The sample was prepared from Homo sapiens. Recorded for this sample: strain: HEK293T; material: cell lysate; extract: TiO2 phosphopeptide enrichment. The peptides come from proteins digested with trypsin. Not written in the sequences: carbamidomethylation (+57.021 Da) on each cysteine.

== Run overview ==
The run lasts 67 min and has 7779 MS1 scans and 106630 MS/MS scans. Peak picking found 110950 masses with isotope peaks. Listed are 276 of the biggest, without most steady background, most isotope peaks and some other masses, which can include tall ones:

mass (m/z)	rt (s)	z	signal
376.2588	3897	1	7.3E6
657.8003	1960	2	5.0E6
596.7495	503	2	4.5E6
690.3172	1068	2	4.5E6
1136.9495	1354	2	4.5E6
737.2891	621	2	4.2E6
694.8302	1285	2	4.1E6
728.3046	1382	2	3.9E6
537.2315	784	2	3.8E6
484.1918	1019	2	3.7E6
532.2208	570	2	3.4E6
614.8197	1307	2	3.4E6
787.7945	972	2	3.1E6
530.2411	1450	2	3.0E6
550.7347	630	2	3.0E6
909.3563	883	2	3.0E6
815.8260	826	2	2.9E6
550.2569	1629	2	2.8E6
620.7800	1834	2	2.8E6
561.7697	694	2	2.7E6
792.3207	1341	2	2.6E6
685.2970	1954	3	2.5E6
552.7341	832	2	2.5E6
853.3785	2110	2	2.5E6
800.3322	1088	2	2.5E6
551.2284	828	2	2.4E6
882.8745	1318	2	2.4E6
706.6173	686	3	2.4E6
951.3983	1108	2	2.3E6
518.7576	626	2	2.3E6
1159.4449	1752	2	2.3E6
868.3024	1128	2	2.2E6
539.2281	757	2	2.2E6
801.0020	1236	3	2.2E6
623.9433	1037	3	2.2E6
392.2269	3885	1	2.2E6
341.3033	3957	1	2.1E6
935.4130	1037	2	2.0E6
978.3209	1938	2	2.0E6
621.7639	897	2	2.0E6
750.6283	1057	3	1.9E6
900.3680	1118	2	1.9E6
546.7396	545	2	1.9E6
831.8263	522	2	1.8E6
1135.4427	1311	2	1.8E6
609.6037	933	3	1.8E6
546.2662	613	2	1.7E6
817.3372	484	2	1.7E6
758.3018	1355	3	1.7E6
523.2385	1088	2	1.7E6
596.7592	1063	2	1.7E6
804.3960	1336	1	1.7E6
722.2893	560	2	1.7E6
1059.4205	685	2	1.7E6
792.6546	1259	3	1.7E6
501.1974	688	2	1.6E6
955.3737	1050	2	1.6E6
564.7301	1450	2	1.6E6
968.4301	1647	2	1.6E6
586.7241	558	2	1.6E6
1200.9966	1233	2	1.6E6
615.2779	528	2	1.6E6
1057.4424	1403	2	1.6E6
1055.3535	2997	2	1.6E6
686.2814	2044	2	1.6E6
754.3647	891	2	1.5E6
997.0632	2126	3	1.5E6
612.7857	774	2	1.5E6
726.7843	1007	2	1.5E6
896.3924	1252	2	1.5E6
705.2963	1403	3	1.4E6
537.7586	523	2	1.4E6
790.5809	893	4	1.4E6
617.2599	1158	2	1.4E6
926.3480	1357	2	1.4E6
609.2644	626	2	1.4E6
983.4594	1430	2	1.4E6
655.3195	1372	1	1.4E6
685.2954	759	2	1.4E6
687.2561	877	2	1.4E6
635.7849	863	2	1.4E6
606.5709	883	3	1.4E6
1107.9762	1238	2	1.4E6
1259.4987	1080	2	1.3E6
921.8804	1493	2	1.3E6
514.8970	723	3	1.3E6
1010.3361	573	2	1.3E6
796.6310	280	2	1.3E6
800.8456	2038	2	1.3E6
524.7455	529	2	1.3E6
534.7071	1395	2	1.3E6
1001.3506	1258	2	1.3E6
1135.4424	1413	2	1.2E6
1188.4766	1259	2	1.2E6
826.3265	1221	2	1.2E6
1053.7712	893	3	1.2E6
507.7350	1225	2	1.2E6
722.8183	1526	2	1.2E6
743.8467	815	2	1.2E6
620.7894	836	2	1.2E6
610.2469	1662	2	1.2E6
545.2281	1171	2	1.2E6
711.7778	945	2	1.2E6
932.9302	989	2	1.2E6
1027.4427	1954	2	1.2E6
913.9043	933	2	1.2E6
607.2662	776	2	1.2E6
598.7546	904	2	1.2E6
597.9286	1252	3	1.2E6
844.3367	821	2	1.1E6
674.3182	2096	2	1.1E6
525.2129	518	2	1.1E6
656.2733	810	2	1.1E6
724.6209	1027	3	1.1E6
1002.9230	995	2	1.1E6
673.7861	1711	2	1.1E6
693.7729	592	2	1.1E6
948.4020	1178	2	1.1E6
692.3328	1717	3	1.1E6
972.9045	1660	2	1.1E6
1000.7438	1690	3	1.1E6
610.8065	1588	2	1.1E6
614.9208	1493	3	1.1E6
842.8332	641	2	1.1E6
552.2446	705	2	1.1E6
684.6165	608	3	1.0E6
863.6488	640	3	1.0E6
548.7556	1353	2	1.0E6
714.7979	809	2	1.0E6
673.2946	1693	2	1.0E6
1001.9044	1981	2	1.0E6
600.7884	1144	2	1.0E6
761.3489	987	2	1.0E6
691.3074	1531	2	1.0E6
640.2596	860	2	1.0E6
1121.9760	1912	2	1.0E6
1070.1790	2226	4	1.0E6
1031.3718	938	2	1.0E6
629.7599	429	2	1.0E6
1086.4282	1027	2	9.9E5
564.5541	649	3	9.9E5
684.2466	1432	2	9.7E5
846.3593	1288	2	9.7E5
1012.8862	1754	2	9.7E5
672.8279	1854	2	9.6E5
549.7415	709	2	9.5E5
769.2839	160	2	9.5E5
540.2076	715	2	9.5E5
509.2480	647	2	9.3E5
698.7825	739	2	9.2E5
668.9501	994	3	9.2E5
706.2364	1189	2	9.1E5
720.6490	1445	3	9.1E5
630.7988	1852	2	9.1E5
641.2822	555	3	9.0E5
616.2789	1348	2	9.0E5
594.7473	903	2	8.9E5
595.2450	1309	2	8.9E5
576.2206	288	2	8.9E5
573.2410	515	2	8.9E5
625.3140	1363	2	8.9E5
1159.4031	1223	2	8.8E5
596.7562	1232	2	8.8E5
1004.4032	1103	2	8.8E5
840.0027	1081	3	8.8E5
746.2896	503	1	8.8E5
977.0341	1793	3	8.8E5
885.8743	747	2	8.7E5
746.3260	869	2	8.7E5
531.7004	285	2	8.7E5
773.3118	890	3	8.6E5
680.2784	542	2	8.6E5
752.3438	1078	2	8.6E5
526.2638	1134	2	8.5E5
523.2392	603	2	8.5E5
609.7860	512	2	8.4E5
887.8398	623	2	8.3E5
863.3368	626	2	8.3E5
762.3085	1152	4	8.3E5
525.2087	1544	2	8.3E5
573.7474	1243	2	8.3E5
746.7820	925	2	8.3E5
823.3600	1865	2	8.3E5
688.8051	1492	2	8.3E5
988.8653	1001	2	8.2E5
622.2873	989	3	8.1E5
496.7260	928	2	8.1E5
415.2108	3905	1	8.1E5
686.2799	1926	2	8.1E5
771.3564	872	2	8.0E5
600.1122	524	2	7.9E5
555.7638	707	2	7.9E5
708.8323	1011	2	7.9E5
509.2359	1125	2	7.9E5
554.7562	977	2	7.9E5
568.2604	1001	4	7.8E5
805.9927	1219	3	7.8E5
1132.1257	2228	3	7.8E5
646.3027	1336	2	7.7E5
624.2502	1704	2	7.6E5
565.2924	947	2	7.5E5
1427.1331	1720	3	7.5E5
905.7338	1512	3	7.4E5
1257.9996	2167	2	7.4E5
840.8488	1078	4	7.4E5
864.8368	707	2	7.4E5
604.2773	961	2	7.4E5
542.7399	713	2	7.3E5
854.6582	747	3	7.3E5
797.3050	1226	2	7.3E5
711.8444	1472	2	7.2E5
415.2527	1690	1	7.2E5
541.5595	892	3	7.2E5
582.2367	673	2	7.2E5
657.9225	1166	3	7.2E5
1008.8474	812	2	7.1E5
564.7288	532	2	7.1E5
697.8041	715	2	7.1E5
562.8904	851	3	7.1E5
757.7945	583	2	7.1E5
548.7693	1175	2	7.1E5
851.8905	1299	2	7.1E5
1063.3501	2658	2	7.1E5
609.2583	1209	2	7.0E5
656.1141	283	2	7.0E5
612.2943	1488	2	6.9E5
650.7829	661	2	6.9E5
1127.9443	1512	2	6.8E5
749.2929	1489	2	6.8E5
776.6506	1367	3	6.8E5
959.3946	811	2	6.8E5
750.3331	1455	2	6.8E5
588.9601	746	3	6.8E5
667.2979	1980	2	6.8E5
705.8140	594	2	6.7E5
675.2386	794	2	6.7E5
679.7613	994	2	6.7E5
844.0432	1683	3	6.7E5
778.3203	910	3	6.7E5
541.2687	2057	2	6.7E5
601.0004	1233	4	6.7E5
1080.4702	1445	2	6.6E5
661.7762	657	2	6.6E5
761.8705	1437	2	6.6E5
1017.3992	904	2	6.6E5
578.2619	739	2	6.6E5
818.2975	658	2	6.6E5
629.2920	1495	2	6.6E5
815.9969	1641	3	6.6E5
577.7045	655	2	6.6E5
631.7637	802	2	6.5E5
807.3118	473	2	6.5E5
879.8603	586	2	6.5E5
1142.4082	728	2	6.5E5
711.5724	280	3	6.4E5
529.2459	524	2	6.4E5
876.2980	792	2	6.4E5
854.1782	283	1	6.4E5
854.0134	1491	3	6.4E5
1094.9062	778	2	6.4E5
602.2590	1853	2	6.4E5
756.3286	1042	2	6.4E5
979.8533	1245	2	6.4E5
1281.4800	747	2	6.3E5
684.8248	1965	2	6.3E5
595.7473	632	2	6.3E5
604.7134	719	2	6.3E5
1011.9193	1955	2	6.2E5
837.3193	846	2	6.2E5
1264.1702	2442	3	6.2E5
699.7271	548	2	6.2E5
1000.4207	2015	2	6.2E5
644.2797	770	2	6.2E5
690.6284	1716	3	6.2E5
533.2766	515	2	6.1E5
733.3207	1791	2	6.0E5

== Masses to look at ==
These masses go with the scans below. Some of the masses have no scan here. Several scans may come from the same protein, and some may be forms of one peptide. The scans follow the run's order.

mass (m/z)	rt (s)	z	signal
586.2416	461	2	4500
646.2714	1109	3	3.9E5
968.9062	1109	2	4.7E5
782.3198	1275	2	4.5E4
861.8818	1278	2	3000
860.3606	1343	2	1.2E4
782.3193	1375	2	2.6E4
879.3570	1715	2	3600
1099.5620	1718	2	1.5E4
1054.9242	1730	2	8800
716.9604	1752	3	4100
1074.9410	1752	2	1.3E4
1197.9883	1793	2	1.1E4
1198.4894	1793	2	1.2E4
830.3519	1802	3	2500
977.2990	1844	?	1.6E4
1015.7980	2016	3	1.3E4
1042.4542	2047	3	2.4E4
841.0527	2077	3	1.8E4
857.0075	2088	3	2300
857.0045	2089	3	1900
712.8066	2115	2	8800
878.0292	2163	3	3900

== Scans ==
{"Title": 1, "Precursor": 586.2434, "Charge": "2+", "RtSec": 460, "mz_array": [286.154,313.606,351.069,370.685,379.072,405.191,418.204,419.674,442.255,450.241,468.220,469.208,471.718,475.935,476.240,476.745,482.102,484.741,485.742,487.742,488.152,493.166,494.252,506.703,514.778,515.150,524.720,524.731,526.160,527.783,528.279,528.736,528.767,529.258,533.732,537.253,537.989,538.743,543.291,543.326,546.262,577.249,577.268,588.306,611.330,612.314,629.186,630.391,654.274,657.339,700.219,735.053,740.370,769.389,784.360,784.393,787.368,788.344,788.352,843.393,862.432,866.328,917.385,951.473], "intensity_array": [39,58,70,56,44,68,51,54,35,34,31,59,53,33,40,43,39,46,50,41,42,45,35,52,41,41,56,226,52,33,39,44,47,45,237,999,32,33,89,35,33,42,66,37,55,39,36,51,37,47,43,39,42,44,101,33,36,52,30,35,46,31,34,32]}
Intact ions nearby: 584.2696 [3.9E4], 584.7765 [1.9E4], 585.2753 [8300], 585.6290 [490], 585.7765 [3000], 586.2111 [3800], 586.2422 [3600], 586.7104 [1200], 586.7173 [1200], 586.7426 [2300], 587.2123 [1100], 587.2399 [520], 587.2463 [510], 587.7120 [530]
Peak labels: 629.186 (y5), 700.219 (y6 +A), 286.154 (b2 +RE), 543.291 (b5 +SVA), 788.352 (y8-H3PO4), 917.385 (y9-H3PO4), 612.314 (b6-H3PO4), 784.360 (b8-H3PO4), 537.253 (precursor-H3PO4++)
Hits:
  RESVAS(ph)GDDR [near certain, 98%]

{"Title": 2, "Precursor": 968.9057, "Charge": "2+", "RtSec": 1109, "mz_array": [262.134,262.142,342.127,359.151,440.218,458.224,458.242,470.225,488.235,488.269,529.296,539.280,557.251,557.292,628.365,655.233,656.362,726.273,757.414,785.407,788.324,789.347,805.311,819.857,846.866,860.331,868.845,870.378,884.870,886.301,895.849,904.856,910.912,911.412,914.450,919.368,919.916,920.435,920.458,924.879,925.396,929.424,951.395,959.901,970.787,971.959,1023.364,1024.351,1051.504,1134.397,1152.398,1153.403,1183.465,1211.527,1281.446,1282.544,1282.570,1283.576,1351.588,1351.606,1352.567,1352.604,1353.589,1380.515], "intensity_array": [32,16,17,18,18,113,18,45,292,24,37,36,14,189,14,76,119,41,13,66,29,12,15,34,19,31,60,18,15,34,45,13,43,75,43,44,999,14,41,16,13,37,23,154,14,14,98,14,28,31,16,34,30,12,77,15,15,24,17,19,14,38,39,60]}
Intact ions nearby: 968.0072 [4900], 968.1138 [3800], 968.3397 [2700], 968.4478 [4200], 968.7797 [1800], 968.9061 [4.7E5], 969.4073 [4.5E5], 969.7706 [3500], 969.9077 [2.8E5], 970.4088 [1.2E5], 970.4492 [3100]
Peak labels: 262.142 (y2 +DK), 488.235 (y4 +PE), 655.233 (y5 +S(ph)), 726.273 (y6 +A), 886.301 (y7 +C), 1023.364 (y8 +H), 1152.398 (y9 +E), 1281.446 (y10 +E), 1380.515 (y11 +V), 868.845 (y14++ +QEV), 919.368 (y15++ +T), 458.224 (b4), 557.292 (b5 +V), 656.362 (b6 +V), 785.407 (b7 +E), 914.450 (b8 +E), 1051.504 (b9 +H), 1211.527 (b10 +C), 1282.570 (b11 +A), 895.849 (b15++), 470.225 (y4-H2O), 557.251 (y5-H3PO4), 788.324 (y7-H3PO4), 1134.397 (y9-H2O), 1183.465 (y10-H3PO4), 1282.544 (y11-H3PO4), 819.857 (y14-H3PO4++), 860.331 (y14-NH3++), 870.378 (y15-H3PO4++), 440.218 (b4-H2O), 539.280 (b5-H2O), 1351.588 (b12-H3PO4), 789.347 (b14-H3PO4++), 846.866 (b15-H3PO4++), 529.296 (a5), 628.365 (a6), 757.414 (a7), 919.916 (precursor-H3PO4++), 959.901 (precursor-H2O++), 342.127 (int PED), 1283.576 (b11 13C)
Hits:
  VTQEVVEEHCAS(ph)PEDK [near certain, 99%]

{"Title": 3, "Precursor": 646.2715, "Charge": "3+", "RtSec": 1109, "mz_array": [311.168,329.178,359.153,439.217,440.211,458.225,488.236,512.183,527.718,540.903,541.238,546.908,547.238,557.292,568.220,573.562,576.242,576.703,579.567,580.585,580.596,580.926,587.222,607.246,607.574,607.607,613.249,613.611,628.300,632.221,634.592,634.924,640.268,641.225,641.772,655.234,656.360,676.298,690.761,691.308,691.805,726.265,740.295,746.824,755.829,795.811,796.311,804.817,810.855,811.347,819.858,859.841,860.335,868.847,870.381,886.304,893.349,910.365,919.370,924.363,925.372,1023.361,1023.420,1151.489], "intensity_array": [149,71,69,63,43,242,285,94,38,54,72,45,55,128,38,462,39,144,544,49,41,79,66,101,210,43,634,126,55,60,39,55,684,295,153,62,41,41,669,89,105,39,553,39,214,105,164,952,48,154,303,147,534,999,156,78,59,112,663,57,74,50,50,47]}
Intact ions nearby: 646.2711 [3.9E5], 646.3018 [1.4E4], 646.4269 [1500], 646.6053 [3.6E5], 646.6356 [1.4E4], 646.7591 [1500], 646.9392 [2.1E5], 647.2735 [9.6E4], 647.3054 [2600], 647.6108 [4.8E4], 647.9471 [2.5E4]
Same neutral mass as scan 2, at another charge and at about the same time. Shared peaks include scan 2's b6, y4, y5, y6, y7, y8, y14++ and y15++.
Peak labels: 488.236 (y4), 655.234 (y5 +S(ph)), 726.265 (y6 +A), 886.304 (y7 +C), 1023.361 (y8 +H), 512.183 (y8++), 576.703 (y9++ +E), 641.225 (y10++ +E), 690.761 (y11++ +V), 740.295 (y12++ +V), 804.817 (y13++ +E), 868.847 (y14++ +Q), 579.567 (y14+++), 919.370 (y15++ +T), 613.249 (y15+++), 329.178 (b3 +VTQ), 458.225 (b4 +E), 557.292 (b5 +V), 656.360 (b6 +V), 628.300 (y6-H3PO4), 527.718 (y9-H3PO4++), 632.221 (y10-H2O++), 641.772 (y11-H3PO4++), 691.308 (y12-H3PO4++), 755.829 (y13-H3PO4++), 795.811 (y13-H2O++), 796.311 (y13-NH3++), 819.858 (y14-H3PO4++), 859.841 (y14-H2O++), 860.335 (y14-NH3++), 870.381 (y15-H3PO4++), 910.365 (y15-H2O++), 311.168 (b3-H2O), 440.211 (b4-H2O), 676.298 (b12-H3PO4++), 613.611 (precursor-H3PO4+++), 640.268 (precursor-H2O+++), 691.805 (y12-H3PO4++ 13C)
Hits:
  VTQEVVEEHCAS(ph)PEDK [near certain, 99%]

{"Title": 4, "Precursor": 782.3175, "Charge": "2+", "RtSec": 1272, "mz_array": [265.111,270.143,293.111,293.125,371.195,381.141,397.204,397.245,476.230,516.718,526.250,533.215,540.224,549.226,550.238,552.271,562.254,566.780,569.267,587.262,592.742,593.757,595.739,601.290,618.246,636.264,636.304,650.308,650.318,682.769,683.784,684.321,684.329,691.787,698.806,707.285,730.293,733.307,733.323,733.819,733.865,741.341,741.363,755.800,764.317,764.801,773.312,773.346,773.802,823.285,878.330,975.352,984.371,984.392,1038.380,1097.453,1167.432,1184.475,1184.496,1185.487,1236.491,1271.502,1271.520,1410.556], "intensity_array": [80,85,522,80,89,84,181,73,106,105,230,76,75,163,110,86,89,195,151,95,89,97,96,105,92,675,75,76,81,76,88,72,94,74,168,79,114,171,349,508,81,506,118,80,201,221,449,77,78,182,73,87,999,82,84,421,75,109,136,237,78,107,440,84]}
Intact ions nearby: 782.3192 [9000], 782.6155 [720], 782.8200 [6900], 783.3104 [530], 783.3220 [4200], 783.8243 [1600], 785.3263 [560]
Peak labels: 397.204 (y3 +YSK), 526.250 (y4 +E), 741.341 (y6 +SQ), 984.371 (y7 +Y(ph)), 1097.453 (y8 +L), 549.226 (y8++), 1184.496 (y9 +S), 592.742 (y9++), 1271.520 (y10 +S), 636.264 (y10++), 293.111 (b2 +YE), 823.285 (b6), 1038.380 (b8 +SQ), 1167.432 (b9 +E), 636.304 (y5-H2O), 540.224 (y8-H2O++), 691.787 (y11-H2O++), 562.254 (b5-H2O), 733.323 (precursor-H3PO4++), 773.312 (precursor-H2O++), 773.802 (precursor-NH3++), 733.819 (precursor-H3PO4++ 13C)
Hits:
  YESSLY(ph)SQEYSK [near certain, 99%]

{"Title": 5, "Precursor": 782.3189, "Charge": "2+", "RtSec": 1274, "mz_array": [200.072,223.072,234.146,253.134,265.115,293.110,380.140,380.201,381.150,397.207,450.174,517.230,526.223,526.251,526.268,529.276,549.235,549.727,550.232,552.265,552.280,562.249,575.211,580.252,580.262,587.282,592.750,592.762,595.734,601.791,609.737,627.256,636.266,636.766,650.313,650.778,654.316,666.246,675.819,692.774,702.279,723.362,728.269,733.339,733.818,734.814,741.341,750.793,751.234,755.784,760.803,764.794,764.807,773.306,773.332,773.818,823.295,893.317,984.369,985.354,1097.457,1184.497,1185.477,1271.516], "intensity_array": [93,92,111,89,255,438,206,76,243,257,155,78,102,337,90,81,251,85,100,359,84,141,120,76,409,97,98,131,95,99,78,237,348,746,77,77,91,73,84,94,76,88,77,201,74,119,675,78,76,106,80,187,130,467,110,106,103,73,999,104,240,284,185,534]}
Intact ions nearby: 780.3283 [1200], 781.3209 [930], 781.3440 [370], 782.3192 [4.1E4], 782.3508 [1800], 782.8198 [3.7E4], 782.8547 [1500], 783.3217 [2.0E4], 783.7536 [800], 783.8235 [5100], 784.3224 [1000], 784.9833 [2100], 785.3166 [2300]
Same precursor as scan 4 and at about the same time. The peaks in common include scan 4's y6, y7, y8, y8++, y9, y9++, y10 and y10++.
Peak labels: 234.146 (y2 +SK), 397.207 (y3 +Y), 526.251 (y4 +E), 654.316 (y5 +Q), 741.341 (y6 +S), 984.369 (y7 +Y(ph)), 1097.457 (y8 +L), 549.235 (y8++), 1184.497 (y9 +S), 592.750 (y9++), 1271.516 (y10 +S), 636.266 (y10++), 293.110 (b2 +YE), 380.140 (b3 +S), 580.262 (b5 +SL), 823.295 (b6 +Y(ph)), 627.256 (y10-H2O++), 562.249 (b5-H2O), 265.115 (a2), 552.265 (a5), 733.339 (precursor-H3PO4++), 773.306 (precursor-H2O++)
Hits:
  YESSLY(ph)SQEYSK [near certain, 99%]

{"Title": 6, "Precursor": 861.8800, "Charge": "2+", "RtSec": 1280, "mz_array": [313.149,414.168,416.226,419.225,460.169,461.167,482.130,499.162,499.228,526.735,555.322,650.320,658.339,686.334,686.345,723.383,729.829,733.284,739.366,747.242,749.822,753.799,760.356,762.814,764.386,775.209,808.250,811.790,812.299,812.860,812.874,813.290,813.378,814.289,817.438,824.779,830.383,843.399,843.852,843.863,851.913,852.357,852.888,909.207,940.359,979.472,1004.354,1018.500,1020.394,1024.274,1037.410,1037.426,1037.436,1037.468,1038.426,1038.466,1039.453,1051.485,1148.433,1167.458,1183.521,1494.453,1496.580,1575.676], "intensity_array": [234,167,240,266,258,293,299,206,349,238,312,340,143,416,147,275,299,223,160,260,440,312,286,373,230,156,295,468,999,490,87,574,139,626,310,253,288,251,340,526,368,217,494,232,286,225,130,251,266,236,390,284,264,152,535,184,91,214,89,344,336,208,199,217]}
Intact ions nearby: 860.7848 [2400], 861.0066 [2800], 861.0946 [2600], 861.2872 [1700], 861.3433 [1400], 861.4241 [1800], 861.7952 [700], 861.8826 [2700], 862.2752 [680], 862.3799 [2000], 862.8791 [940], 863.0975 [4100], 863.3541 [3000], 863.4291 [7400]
Peak labels: 940.359 (y7), 1037.426 (y8 +P), 1496.580 (y13), 686.334 (b7), 1020.394 (y8-NH3), 1148.433 (y9-H2O), 658.339 (a7), 812.874 (precursor-H3PO4++), 852.888 (precursor-H2O++), 813.378 (precursor-H3PO4++ 13C)
Hits:
  LISGDAEPT(ph)PEQEEK [toss-up, 60%]

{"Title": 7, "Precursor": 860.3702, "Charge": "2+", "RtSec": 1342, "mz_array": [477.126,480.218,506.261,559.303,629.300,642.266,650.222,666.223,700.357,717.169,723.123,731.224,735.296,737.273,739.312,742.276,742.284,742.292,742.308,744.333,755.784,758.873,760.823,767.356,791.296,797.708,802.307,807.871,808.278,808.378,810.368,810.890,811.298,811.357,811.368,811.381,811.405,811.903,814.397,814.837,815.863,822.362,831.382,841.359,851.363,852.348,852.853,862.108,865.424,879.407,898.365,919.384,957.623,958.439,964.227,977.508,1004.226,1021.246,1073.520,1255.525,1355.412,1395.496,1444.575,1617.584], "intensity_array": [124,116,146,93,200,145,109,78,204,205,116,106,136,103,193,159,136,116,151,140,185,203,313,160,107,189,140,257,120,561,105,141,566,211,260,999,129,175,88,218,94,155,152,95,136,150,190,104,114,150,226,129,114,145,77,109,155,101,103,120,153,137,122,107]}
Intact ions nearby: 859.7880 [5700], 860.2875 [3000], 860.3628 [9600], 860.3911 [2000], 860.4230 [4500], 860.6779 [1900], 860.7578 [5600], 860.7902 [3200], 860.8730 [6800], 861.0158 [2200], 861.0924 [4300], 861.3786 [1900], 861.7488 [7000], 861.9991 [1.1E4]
Peak labels: 822.362 (y6), 742.276 (b6), 898.365 (b8 +VG), 1444.575 (b12), 811.381 (precursor-H3PO4++), 851.363 (precursor-H2O++)
Hits:
  TTRTS(ph)DVGGYYYEK [long shot, 35%]
  T(ph)TRTSDVGGYYYEK [long shot, 20%]
  TT(ph)RTSDVGGYYYEK [long shot, 20%]
  TTRT(ph)SDVGGYYYEK [long shot, 15%]
The doubt is over which residue is modified.

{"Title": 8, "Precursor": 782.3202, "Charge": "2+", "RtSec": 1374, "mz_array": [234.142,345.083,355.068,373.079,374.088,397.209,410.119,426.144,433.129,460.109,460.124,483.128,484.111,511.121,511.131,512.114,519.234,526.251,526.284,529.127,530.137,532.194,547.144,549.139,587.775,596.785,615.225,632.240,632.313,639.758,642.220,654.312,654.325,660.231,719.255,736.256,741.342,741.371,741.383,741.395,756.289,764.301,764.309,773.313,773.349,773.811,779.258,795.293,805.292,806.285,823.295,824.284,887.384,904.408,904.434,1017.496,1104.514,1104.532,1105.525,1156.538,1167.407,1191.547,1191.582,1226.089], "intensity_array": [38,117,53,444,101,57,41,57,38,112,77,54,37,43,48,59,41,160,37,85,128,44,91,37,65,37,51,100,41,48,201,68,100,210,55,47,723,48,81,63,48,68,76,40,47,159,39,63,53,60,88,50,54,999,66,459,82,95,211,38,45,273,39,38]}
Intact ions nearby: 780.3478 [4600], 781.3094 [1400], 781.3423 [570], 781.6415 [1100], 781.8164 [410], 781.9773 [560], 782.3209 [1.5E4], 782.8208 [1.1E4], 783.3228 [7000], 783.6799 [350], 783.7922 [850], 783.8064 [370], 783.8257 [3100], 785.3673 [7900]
Same precursor as scan 5, but 2 min later. A modification may sit on another residue here, which would move the fragments between the two sites. Shared peaks include scan 5's b6, y2, y3, y4, y5 and y6.
Peak labels: 234.142 (y2 +SK), 397.209 (y3 +Y), 526.251 (y4 +E), 654.312 (y5 +Q), 741.342 (y6 +S), 904.408 (y7 +Y), 1017.496 (y8 +L), 1104.514 (y9 +S), 1191.547 (y10 +S), 373.079 (b2 +Y(ph)E), 460.109 (b3 +S), 547.144 (b4 +S), 660.231 (b5 +L), 823.295 (b6 +Y), 1167.407 (b9 +SQE), 887.384 (y7-NH3), 587.775 (y10-NH3++), 355.068 (b2-H2O), 529.127 (b4-H2O), 642.220 (b5-H2O), 805.292 (b6-H2O), 345.083 (a2), 795.293 (a6), 773.313 (precursor-H2O++), 773.811 (precursor-NH3++)
Hits:
  Y(ph)ESSLYSQEYSK [near certain, 99%]

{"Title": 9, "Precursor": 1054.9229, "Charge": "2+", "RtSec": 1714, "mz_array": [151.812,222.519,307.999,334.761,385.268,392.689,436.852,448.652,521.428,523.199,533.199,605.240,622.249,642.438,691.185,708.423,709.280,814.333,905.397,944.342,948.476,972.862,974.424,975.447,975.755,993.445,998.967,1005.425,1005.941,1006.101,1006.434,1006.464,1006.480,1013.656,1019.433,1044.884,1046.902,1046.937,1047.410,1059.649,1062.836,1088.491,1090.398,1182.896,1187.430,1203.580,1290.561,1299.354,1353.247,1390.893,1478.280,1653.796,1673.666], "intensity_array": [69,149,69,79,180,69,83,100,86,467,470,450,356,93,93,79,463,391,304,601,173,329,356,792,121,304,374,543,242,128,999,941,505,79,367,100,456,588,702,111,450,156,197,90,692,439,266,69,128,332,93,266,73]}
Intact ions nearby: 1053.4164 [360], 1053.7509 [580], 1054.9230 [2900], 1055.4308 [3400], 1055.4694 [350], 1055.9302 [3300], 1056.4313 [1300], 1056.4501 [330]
Peak labels: 1019.433 (y9), 622.249 (b6), 709.280 (b7 +S), 1090.398 (b10 +TIS(ph)), 814.333 (y15-H2O++), 533.199 (b5-H2O), 905.397 (b9-H2O), 1005.941 (precursor-H3PO4++)
Hits:
  DYNASASTIS(ph)PPSSMEEDK [long shot, 35%]
  DYNASAST(ph)ISPPSSMEEDK [long shot, 20%]
The doubt is over which residue is modified.

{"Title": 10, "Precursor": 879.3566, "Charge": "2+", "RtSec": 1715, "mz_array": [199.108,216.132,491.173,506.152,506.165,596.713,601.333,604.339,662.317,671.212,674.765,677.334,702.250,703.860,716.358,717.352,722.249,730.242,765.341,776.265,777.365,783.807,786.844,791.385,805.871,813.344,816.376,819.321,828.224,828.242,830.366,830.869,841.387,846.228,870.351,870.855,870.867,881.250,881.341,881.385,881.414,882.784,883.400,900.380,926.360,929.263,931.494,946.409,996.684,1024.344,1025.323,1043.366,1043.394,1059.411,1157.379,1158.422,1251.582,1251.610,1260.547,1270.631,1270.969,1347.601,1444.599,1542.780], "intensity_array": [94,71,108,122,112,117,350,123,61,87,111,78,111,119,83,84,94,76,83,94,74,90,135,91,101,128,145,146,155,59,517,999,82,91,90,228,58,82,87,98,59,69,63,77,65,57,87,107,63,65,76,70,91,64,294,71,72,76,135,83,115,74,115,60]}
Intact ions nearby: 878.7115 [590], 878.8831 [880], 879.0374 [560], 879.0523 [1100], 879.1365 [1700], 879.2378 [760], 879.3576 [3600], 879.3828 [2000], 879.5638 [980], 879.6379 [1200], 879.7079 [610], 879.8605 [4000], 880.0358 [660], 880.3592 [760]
Peak labels: 601.333 (y5), 716.358 (y6 +D), 1260.547 (y10), 216.132 (b2 +SK), 828.224 (b6), 929.263 (b7 +T), 1157.379 (b9 +LD), 1444.599 (y12-H3PO4), 786.844 (y13-H3PO4++), 199.108 (b2-NH3), 730.242 (b6-H3PO4), 1024.344 (b8-H2O), 1025.323 (b8-NH3), 1059.411 (b9-H3PO4), 830.366 (precursor-H3PO4++), 870.351 (precursor-H2O++), 870.855 (precursor-NH3++), 830.869 (precursor-H3PO4++ 13C)
Hits:
  SKS(ph)DSY(ph)TLDPDTLR [very likely, 90%]
  SKS(ph)DS(ph)YTLDPDTLR [long shot, 5%]
The doubt is over which residue is modified.

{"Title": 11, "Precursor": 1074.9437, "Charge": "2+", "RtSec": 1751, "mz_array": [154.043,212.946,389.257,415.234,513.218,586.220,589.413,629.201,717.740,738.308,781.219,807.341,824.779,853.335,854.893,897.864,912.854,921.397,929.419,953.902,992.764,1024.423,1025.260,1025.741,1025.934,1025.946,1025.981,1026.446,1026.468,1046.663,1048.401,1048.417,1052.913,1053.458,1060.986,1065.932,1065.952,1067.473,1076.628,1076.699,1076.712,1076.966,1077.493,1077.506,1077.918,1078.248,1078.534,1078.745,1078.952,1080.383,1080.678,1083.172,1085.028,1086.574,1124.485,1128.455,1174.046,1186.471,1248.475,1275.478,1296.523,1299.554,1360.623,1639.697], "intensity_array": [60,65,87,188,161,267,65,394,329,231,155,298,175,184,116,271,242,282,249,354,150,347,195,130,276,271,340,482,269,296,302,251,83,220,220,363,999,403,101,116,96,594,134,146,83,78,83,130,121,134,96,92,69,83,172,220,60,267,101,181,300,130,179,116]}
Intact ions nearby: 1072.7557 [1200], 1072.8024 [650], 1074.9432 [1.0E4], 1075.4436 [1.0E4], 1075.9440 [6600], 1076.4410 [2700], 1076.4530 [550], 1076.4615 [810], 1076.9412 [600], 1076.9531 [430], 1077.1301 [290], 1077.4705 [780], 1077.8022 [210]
Peak labels: 1124.485 (y8), 1296.523 (y10 +GD), 1024.423 (y16++), 738.308 (b6), 853.335 (b7 +D), 1275.478 (b11), 586.220 (b10-NH3++), 1025.946 (precursor-H3PO4++), 1065.932 (precursor-H2O++), 1026.446 (precursor-H3PO4++ 13C)
Hits:
  TTKT(ph)PEDGDYSY(ph)EIIEK [likely, 65%]
  TTKT(ph)PEDGDY(ph)SYEIIEK [long shot, 10%]
  T(ph)TKTPEDGDYSY(ph)EIIEK [long shot, 10%]
The doubt is over which residue is modified.

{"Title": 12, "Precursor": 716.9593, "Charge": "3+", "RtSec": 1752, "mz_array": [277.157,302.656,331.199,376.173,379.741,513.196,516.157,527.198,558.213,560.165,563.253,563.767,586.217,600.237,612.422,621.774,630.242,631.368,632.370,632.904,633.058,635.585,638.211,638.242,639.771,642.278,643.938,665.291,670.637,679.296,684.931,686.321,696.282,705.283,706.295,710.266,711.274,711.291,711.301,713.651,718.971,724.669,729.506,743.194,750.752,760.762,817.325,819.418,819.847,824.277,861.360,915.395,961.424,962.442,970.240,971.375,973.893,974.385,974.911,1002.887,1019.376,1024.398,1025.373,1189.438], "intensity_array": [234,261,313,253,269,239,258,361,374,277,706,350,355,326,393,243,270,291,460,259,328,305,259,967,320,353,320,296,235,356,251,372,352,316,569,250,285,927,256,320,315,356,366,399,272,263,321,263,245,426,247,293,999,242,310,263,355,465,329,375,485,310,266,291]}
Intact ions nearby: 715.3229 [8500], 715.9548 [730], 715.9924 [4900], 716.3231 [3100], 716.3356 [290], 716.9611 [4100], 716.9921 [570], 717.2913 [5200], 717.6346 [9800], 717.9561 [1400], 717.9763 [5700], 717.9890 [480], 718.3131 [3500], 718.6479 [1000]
Peak labels: 631.368 (y5), 961.424 (y7 +SY(ph)), 973.893 (y15++), 1024.398 (y16++ +T), 331.199 (b3 +TTK), 638.242 (b11++), 824.277 (b13++ +Y(ph)E), 586.217 (b10-NH3++), 750.752 (b12-H2O++), 711.291 (precursor-NH3+++)
Hits:
  TTKTPEDGDY(ph)SY(ph)EIIEK [toss-up, 50%]
  TTKT(ph)PEDGDYSY(ph)EIIEK [long shot, 35%]
The doubt is over which residue is modified.

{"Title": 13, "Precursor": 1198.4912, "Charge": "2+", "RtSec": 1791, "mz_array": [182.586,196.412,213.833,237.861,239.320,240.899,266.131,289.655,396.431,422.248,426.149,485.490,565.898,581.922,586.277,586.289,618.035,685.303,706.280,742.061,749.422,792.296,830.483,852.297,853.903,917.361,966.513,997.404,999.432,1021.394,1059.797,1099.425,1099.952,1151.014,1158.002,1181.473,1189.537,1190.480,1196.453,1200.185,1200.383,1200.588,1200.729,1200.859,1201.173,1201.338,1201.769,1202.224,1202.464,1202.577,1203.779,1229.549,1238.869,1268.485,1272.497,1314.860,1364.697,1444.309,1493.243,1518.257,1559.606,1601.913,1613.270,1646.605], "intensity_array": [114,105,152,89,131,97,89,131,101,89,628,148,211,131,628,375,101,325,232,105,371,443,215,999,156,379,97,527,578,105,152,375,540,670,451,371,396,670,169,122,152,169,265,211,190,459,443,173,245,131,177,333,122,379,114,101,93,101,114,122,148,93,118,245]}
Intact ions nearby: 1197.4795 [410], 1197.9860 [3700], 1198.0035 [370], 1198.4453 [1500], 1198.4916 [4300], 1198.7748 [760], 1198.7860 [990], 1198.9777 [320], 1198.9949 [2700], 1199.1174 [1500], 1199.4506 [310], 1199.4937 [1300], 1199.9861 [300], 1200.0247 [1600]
Peak labels: 999.432 (y8), 1559.606 (y12), 1646.605 (y13 +S), 586.289 (b6)
Hits:
  TPQASTYSY(ph)ETSDLCYTAEK as its M+1 isotope [long shot, 20%]
  TPQASTYSYETSDLCY(ph)TAEK as its M+1 isotope [long shot, 10%]
The doubt is over which residue is modified.

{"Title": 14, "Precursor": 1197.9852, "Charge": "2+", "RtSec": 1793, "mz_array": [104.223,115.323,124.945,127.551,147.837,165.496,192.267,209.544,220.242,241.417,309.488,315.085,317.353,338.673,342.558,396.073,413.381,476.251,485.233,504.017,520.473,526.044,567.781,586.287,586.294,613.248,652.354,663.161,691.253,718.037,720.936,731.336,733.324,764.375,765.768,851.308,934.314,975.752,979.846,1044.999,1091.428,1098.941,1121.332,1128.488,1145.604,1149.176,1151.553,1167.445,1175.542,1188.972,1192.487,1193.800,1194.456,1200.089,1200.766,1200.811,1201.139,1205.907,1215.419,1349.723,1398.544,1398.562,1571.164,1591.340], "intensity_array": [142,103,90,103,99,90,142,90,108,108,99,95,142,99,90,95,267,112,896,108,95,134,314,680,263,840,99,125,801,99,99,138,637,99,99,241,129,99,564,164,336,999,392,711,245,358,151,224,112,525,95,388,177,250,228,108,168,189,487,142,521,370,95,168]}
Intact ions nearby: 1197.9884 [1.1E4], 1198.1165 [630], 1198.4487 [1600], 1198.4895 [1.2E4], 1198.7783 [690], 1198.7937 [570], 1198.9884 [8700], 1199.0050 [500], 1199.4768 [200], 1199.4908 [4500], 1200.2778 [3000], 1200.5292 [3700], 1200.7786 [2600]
Peak labels: 851.308 (y6), 1098.941 (y18++), 485.233 (b5), 586.287 (b6 +T), 1128.488 (b10), 731.336 (b7-H2O), 1188.972 (precursor-H2O++)
Hits:
  TPQASTYSYETSDLCY(ph)TAEK [likely, 70%]
  TPQASTYSYETSDLCYT(ph)AEK [long shot, 10%]
  TPQASTYSY(ph)ETSDLCYTAEK [long shot, 5%]
The doubt is over which residue is modified.

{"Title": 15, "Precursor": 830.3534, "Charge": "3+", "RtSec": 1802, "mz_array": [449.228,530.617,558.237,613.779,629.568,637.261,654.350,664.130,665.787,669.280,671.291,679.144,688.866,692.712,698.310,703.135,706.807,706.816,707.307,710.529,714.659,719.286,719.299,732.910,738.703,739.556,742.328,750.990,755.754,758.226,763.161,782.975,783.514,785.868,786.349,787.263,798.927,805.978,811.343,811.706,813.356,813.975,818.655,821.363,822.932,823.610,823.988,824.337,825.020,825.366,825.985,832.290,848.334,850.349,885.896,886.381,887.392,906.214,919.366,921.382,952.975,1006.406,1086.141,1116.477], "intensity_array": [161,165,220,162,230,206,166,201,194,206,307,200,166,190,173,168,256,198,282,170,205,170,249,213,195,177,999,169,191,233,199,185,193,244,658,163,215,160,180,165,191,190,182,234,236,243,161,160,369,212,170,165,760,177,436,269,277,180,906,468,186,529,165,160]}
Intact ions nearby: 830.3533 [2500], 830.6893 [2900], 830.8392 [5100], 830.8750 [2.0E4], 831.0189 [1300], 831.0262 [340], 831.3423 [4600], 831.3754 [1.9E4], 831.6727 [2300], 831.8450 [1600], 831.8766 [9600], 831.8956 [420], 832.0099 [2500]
Peak labels: 719.286 (y5), 848.334 (y6 +E), 1006.406 (y8 +SA), 919.366 (b9), 613.779 (b12++ +PPI), 671.291 (b13++ +D), 706.807 (b14++ +A), 742.328 (b15++ +A), 821.363 (b17++ +SA), 707.307 (b14++ 13C)
Hits:
  TATCHSSSSPPIDAASAEPY(ph)GFR [very likely, 90%]

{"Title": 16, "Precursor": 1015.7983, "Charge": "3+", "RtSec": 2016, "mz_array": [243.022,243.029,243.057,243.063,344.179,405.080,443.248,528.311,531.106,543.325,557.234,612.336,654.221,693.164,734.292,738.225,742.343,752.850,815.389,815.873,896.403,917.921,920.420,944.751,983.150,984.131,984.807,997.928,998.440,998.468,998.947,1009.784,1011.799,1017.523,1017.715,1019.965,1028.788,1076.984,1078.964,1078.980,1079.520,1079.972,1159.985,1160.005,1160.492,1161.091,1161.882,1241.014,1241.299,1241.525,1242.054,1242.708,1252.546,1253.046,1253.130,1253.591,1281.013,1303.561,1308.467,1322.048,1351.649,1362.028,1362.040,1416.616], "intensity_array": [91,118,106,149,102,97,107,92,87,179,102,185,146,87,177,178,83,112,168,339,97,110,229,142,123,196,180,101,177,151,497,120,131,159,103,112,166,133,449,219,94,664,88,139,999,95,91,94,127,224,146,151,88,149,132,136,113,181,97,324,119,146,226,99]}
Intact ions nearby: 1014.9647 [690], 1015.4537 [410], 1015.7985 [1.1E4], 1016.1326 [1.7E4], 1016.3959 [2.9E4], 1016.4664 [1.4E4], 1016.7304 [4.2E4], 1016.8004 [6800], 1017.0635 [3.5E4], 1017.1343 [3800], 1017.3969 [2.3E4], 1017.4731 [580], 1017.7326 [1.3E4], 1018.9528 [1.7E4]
Peak labels: 1160.492 (y21++), 1252.546 (y23++ +SP), 344.179 (b3 +TLE), 443.248 (b4 +V), 752.850 (y13-H3PO4++), 983.150 (precursor-H3PO4+++), 1009.784 (precursor-H2O+++), 1253.046 (y23++ 13C)
Hits:
  TLEVVSPSQSVTGSAGHTPYYQS(ph)PTDEK [long shot, 20%]
  TLEVVSPSQSVTGSAGHTPYY(ph)QSPTDEK [long shot, 15%]
  TLEVVSPSQSVTGSAGHTPY(ph)YQSPTDEK [long shot, 15%]
The doubt is over which residue is modified.

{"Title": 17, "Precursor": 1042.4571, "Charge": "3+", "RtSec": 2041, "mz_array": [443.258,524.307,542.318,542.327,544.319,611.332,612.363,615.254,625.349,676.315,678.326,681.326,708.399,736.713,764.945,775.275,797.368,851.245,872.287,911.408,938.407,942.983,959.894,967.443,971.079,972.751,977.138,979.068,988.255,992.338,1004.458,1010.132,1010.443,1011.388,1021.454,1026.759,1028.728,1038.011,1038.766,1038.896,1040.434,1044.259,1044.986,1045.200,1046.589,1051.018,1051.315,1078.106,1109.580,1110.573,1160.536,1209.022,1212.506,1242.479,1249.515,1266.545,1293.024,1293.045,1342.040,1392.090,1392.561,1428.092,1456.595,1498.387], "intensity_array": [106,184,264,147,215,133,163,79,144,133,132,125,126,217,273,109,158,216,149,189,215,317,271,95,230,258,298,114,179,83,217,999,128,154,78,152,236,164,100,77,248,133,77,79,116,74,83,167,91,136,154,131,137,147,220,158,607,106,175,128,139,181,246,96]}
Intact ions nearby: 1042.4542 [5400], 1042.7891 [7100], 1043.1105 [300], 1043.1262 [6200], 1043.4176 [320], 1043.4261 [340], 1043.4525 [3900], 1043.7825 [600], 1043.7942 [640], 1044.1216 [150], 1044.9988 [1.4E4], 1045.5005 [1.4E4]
Peak labels: 676.315 (y6), 967.443 (y8 +YQ), 959.894 (y17++), 1209.022 (y22++), 1342.040 (y24++ +VS(ph)), 971.079 (y26+++ +EV), 443.258 (b4), 542.318 (b5 +V), 1021.454 (b9), 1293.045 (y24-H3PO4++), 524.307 (b5-H2O), 611.332 (b6-H3PO4), 708.399 (b7-H3PO4), 1109.580 (b11-H3PO4)
Hits:
  TLEVVS(ph)PSQSVTGSAGHTPY(ph)YQSPTDEK [toss-up, 45%]
  TLEVVS(ph)PSQSVTGSAGHT(ph)PYYQSPTDEK [long shot, 15%]
  TLEVVS(ph)PSQSVTGS(ph)AGHTPYYQSPTDEK [long shot, 10%]
  TLEVVS(ph)PSQSVT(ph)GSAGHTPYYQSPTDEK [long shot, 5%]
The doubt is over which residue is modified.

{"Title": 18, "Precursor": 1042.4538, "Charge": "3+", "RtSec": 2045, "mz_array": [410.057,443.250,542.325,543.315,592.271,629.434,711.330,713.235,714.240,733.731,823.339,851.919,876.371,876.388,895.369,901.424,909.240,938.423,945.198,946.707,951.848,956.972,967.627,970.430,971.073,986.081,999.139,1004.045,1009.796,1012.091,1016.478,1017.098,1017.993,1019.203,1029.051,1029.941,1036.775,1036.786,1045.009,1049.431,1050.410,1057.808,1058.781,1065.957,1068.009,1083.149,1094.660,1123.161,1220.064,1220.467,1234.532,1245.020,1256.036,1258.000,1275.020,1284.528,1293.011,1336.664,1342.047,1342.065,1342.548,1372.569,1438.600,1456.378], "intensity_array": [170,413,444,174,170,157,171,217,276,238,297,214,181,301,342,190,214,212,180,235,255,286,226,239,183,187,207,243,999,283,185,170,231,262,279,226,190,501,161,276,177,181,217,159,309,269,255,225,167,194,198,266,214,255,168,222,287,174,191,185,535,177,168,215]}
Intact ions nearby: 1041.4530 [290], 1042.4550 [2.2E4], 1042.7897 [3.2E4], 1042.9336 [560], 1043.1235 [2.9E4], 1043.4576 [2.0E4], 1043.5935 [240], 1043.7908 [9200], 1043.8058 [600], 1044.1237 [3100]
Peak labels: 1049.431 (y18++), 1342.047 (y24++), 971.073 (y26+++ +EV), 443.250 (b4), 542.325 (b5 +V), 1220.064 (b23-H3PO4++), 1009.796 (precursor-H3PO4+++), 1036.775 (precursor-NH3+++), 1342.548 (y24++ 13C)
Hits:
  TLEVVSPSQSVTGSAGHTPYY(ph)QS(ph)PTDEK [long shot, 20%]
  TLEVVSPSQSVTGSAGHT(ph)PYYQS(ph)PTDEK [long shot, 10%]
  TLEVVSPSQSVTGSAGHTPY(ph)YQS(ph)PTDEK [long shot, 10%]
The doubt is over which residue is modified.

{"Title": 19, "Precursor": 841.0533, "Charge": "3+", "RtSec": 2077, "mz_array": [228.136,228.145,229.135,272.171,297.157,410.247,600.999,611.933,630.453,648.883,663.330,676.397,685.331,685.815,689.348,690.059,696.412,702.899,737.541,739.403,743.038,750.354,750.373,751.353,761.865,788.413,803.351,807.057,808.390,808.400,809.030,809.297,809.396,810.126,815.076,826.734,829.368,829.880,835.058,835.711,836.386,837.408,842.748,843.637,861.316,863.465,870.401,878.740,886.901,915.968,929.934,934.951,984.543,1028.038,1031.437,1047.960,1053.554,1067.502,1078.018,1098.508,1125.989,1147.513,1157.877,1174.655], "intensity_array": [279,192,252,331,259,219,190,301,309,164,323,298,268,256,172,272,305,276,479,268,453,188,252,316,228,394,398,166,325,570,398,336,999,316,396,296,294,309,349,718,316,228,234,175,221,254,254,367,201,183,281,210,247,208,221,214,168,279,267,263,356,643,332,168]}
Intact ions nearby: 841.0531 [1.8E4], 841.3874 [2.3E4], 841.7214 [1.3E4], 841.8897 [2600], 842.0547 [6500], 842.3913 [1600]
Peak labels: nothing assigned
Hits: no peptide assigned

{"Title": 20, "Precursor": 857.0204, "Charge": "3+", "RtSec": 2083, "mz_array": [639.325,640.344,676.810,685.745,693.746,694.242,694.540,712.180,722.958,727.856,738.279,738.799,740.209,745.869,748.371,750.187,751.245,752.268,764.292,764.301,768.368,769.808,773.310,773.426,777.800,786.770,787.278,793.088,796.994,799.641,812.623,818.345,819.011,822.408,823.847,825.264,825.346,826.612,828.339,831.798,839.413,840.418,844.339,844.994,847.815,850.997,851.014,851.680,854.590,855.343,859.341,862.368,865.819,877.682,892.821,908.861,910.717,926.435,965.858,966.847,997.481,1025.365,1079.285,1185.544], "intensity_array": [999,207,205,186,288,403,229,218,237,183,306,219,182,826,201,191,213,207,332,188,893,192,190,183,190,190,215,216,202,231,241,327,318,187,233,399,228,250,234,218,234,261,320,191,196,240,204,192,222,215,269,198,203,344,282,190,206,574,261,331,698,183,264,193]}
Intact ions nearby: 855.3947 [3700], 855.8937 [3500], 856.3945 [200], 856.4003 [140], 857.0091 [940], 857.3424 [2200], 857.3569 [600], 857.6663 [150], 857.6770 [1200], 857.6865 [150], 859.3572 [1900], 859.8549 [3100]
Peak labels: 639.325 (y5), 768.368 (y6 +E), 839.413 (y7 +A), 926.435 (y8 +S), 997.481 (y9 +A), 745.869 (y14++), 825.264 (b7), 1079.285 (b9 +SS(ph)), 693.746 (b12++ +PPI), 751.245 (b13++ +D), 786.770 (b14++ +A), 865.819 (b16++ +AS), 965.858 (b18++ +AE), 773.310 (b15-H3PO4++), 850.997 (precursor-H2O+++), 694.242 (b12++ 13C), 787.278 (b14++ 13C)
Hits:
  TATCHS(ph)SSS(ph)PPIDAASAEPYGFR [long shot, 15%]
  TATCHSS(ph)SS(ph)PPIDAASAEPYGFR [long shot, 10%]
  T(ph)ATCHSSSS(ph)PPIDAASAEPYGFR [long shot, 10%]
  TATCHS(ph)S(ph)SSPPIDAASAEPYGFR [long shot, 10%]
The doubt is over which residue is modified.

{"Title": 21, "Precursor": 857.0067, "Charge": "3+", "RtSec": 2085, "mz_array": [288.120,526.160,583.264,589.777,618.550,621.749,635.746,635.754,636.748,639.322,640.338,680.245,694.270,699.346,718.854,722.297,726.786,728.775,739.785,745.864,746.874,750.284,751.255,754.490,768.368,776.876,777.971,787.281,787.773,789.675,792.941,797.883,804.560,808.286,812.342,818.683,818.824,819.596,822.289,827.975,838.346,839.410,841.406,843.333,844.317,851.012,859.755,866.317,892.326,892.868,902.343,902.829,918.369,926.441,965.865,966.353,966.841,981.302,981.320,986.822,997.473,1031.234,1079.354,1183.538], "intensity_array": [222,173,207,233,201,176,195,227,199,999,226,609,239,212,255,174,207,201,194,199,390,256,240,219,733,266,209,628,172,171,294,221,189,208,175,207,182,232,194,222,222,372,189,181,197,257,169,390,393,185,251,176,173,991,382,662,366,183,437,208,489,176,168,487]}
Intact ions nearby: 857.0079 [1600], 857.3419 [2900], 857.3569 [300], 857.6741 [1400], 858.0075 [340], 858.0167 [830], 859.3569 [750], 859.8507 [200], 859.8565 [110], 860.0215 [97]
Peak labels: 639.322 (y5), 768.368 (y6 +E), 839.410 (y7 +A), 926.441 (y8 +S), 997.473 (y9 +A), 1183.538 (y11 +DA), 745.864 (y14++ +PPI), 751.255 (b13++), 822.289 (b15++ +AA), 965.865 (b18++ +SAE), 583.264 (y11-H2O++), 981.320 (b9-H3PO4), 892.326 (b17-H2O++), 851.012 (precursor-H2O+++), 288.120 (int SAE)
Hits:
  TATCHS(ph)SSS(ph)PPIDAASAEPYGFR [long shot, 20%]
  TATCHSS(ph)SS(ph)PPIDAASAEPYGFR [long shot, 15%]
  TATCHSSS(ph)S(ph)PPIDAASAEPYGFR [long shot, 5%]
  T(ph)ATCHSSSS(ph)PPIDAASAEPYGFR [long shot, 5%]
The doubt is over which residue is modified.

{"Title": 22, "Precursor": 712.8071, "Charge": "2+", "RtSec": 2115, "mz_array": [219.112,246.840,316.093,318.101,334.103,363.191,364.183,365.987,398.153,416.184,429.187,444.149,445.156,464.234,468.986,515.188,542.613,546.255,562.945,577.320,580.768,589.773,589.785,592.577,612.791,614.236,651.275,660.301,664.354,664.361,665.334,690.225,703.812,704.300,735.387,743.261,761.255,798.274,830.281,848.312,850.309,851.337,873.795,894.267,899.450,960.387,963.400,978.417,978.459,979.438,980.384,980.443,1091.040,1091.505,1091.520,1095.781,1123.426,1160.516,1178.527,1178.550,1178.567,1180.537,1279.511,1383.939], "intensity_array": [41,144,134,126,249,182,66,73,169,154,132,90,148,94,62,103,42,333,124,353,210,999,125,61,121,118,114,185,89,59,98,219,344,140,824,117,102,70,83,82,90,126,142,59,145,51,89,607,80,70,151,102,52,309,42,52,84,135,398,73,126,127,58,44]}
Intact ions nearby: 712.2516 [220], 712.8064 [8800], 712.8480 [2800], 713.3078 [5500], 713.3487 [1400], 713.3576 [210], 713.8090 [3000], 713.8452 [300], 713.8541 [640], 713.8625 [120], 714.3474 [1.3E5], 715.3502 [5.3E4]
Peak labels: 363.191 (y3 +SEK), 464.234 (y4 +T), 577.320 (y5 +L), 664.354 (y6 +S), 735.387 (y7 +A), 978.417 (y8 +Y(ph)), 1091.505 (y9 +L), 546.255 (y9++), 1178.527 (y10 +S), 589.773 (y10++), 334.103 (b3 +DMS), 690.225 (b5 +LY(ph)), 761.255 (b6 +A), 1160.516 (y10-H2O), 580.768 (y10-H2O++), 316.093 (b3-H2O), 429.187 (b4-H2O), 743.261 (b6-H2O), 830.281 (b7-H2O), 703.812 (precursor-H2O++), 704.300 (precursor-NH3++), 515.188 (int SLY(ph)A)
Hits:
  DMSLY(ph)ASLTSEK [near certain, 99%]

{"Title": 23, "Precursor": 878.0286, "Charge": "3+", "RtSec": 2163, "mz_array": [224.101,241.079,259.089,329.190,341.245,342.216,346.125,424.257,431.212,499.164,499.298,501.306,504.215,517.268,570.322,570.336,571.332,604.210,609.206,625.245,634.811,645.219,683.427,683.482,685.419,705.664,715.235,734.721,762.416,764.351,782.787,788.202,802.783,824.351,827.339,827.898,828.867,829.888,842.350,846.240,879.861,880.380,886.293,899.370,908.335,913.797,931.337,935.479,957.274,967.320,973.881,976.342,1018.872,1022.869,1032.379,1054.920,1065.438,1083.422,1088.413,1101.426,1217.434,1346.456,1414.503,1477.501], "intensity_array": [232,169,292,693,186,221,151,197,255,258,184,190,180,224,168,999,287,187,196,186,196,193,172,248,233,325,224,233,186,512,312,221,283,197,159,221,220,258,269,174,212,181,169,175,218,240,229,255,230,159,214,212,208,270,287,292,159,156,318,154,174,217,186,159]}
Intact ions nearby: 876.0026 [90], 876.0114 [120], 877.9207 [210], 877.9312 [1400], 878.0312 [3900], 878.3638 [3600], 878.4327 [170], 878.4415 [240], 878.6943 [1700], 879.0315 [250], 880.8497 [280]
Peak labels: 329.190 (y3 +PGR), 499.298 (y5 +AV), 570.336 (y6 +A), 683.427 (y7 +I), 342.216 (y7++), 1065.438 (y19++), 634.811 (y12-H3PO4++)
Hits:
  IMEETSGMEEEEEEES(ph)IAAVPGR [toss-up, 50%]
  IMEETS(ph)GMEEEEEEESIAAVPGR [long shot, 25%]
  IMEET(ph)SGMEEEEEEESIAAVPGR [long shot, 10%]
The doubt is over which residue is modified.

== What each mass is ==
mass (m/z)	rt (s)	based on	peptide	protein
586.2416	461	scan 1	RESVAS(ph)GDDR	MAP1B
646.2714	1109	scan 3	VTQEVVEEHCAS(ph)PEDK	MAP1B
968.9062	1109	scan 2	VTQEVVEEHCAS(ph)PEDK	MAP1B
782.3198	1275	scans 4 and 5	YESSLY(ph)SQEYSK	MAP1B
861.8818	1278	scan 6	LISGDAEPT(ph)PEQEEK (uncertain)	MYCBP2, if the peptide is right
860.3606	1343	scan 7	TTRTS(ph)DVGGYYYEK (site uncertain)	MAP1B
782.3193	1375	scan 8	Y(ph)ESSLYSQEYSK	MAP1B
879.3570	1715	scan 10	SKS(ph)DSY(ph)TLDPDTLR (site uncertain)	MYCBP2
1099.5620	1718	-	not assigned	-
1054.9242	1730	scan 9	DYNASASTIS(ph)PPSSMEEDK (only a guess)	MAP1B, if the peptide is right
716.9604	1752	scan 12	TTKTPEDGDY(ph)SY(ph)EIIEK (site uncertain)	MAP1B
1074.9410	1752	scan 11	TTKT(ph)PEDGDYSY(ph)EIIEK (site uncertain)	MAP1B
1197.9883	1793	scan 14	TPQASTYSYETSDLCY(ph)TAEK (site uncertain)	MAP1B
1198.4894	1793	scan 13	TPQASTYSY(ph)ETSDLCYTAEK as its M+1 isotope (only a guess)	MAP1B, if the peptide is right
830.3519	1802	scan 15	TATCHSSSSPPIDAASAEPY(ph)GFR	MAP1B
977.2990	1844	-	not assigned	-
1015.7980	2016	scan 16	TLEVVSPSQSVTGSAGHTPYYQS(ph)PTDEK (only a guess)	MAP1B, if the peptide is right
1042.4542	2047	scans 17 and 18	TLEVVS(ph)PSQSVTGSAGHTPY(ph)YQSPTDEK (only a guess)	MAP1B, if the peptide is right
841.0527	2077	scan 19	not assigned	-
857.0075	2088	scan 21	TATCHS(ph)SSS(ph)PPIDAASAEPYGFR (only a guess)	MAP1B, if the peptide is right
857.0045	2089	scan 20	TATCHS(ph)SSS(ph)PPIDAASAEPYGFR (only a guess)	MAP1B, if the peptide is right
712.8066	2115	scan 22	DMSLY(ph)ASLTSEK	MAP1B
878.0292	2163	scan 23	IMEETSGMEEEEEEES(ph)IAAVPGR (site uncertain)	BAZ2A

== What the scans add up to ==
- Scans 1, 2, 3, 4, 5, 7, 8, 11, 12, 14, 15 and 22: 8 peptides of Microtubule-associated protein 1B (MAP1B, P46821). These scans cover residues 990-999, 1165-1176, 1301-1316, 1758-1769, 1811-1833, 1895-1908, 1929-1945 and 2051-2070 of its 2468 residues. Scans 9, 13, 16, 17, 18, 20 and 21 may belong here too.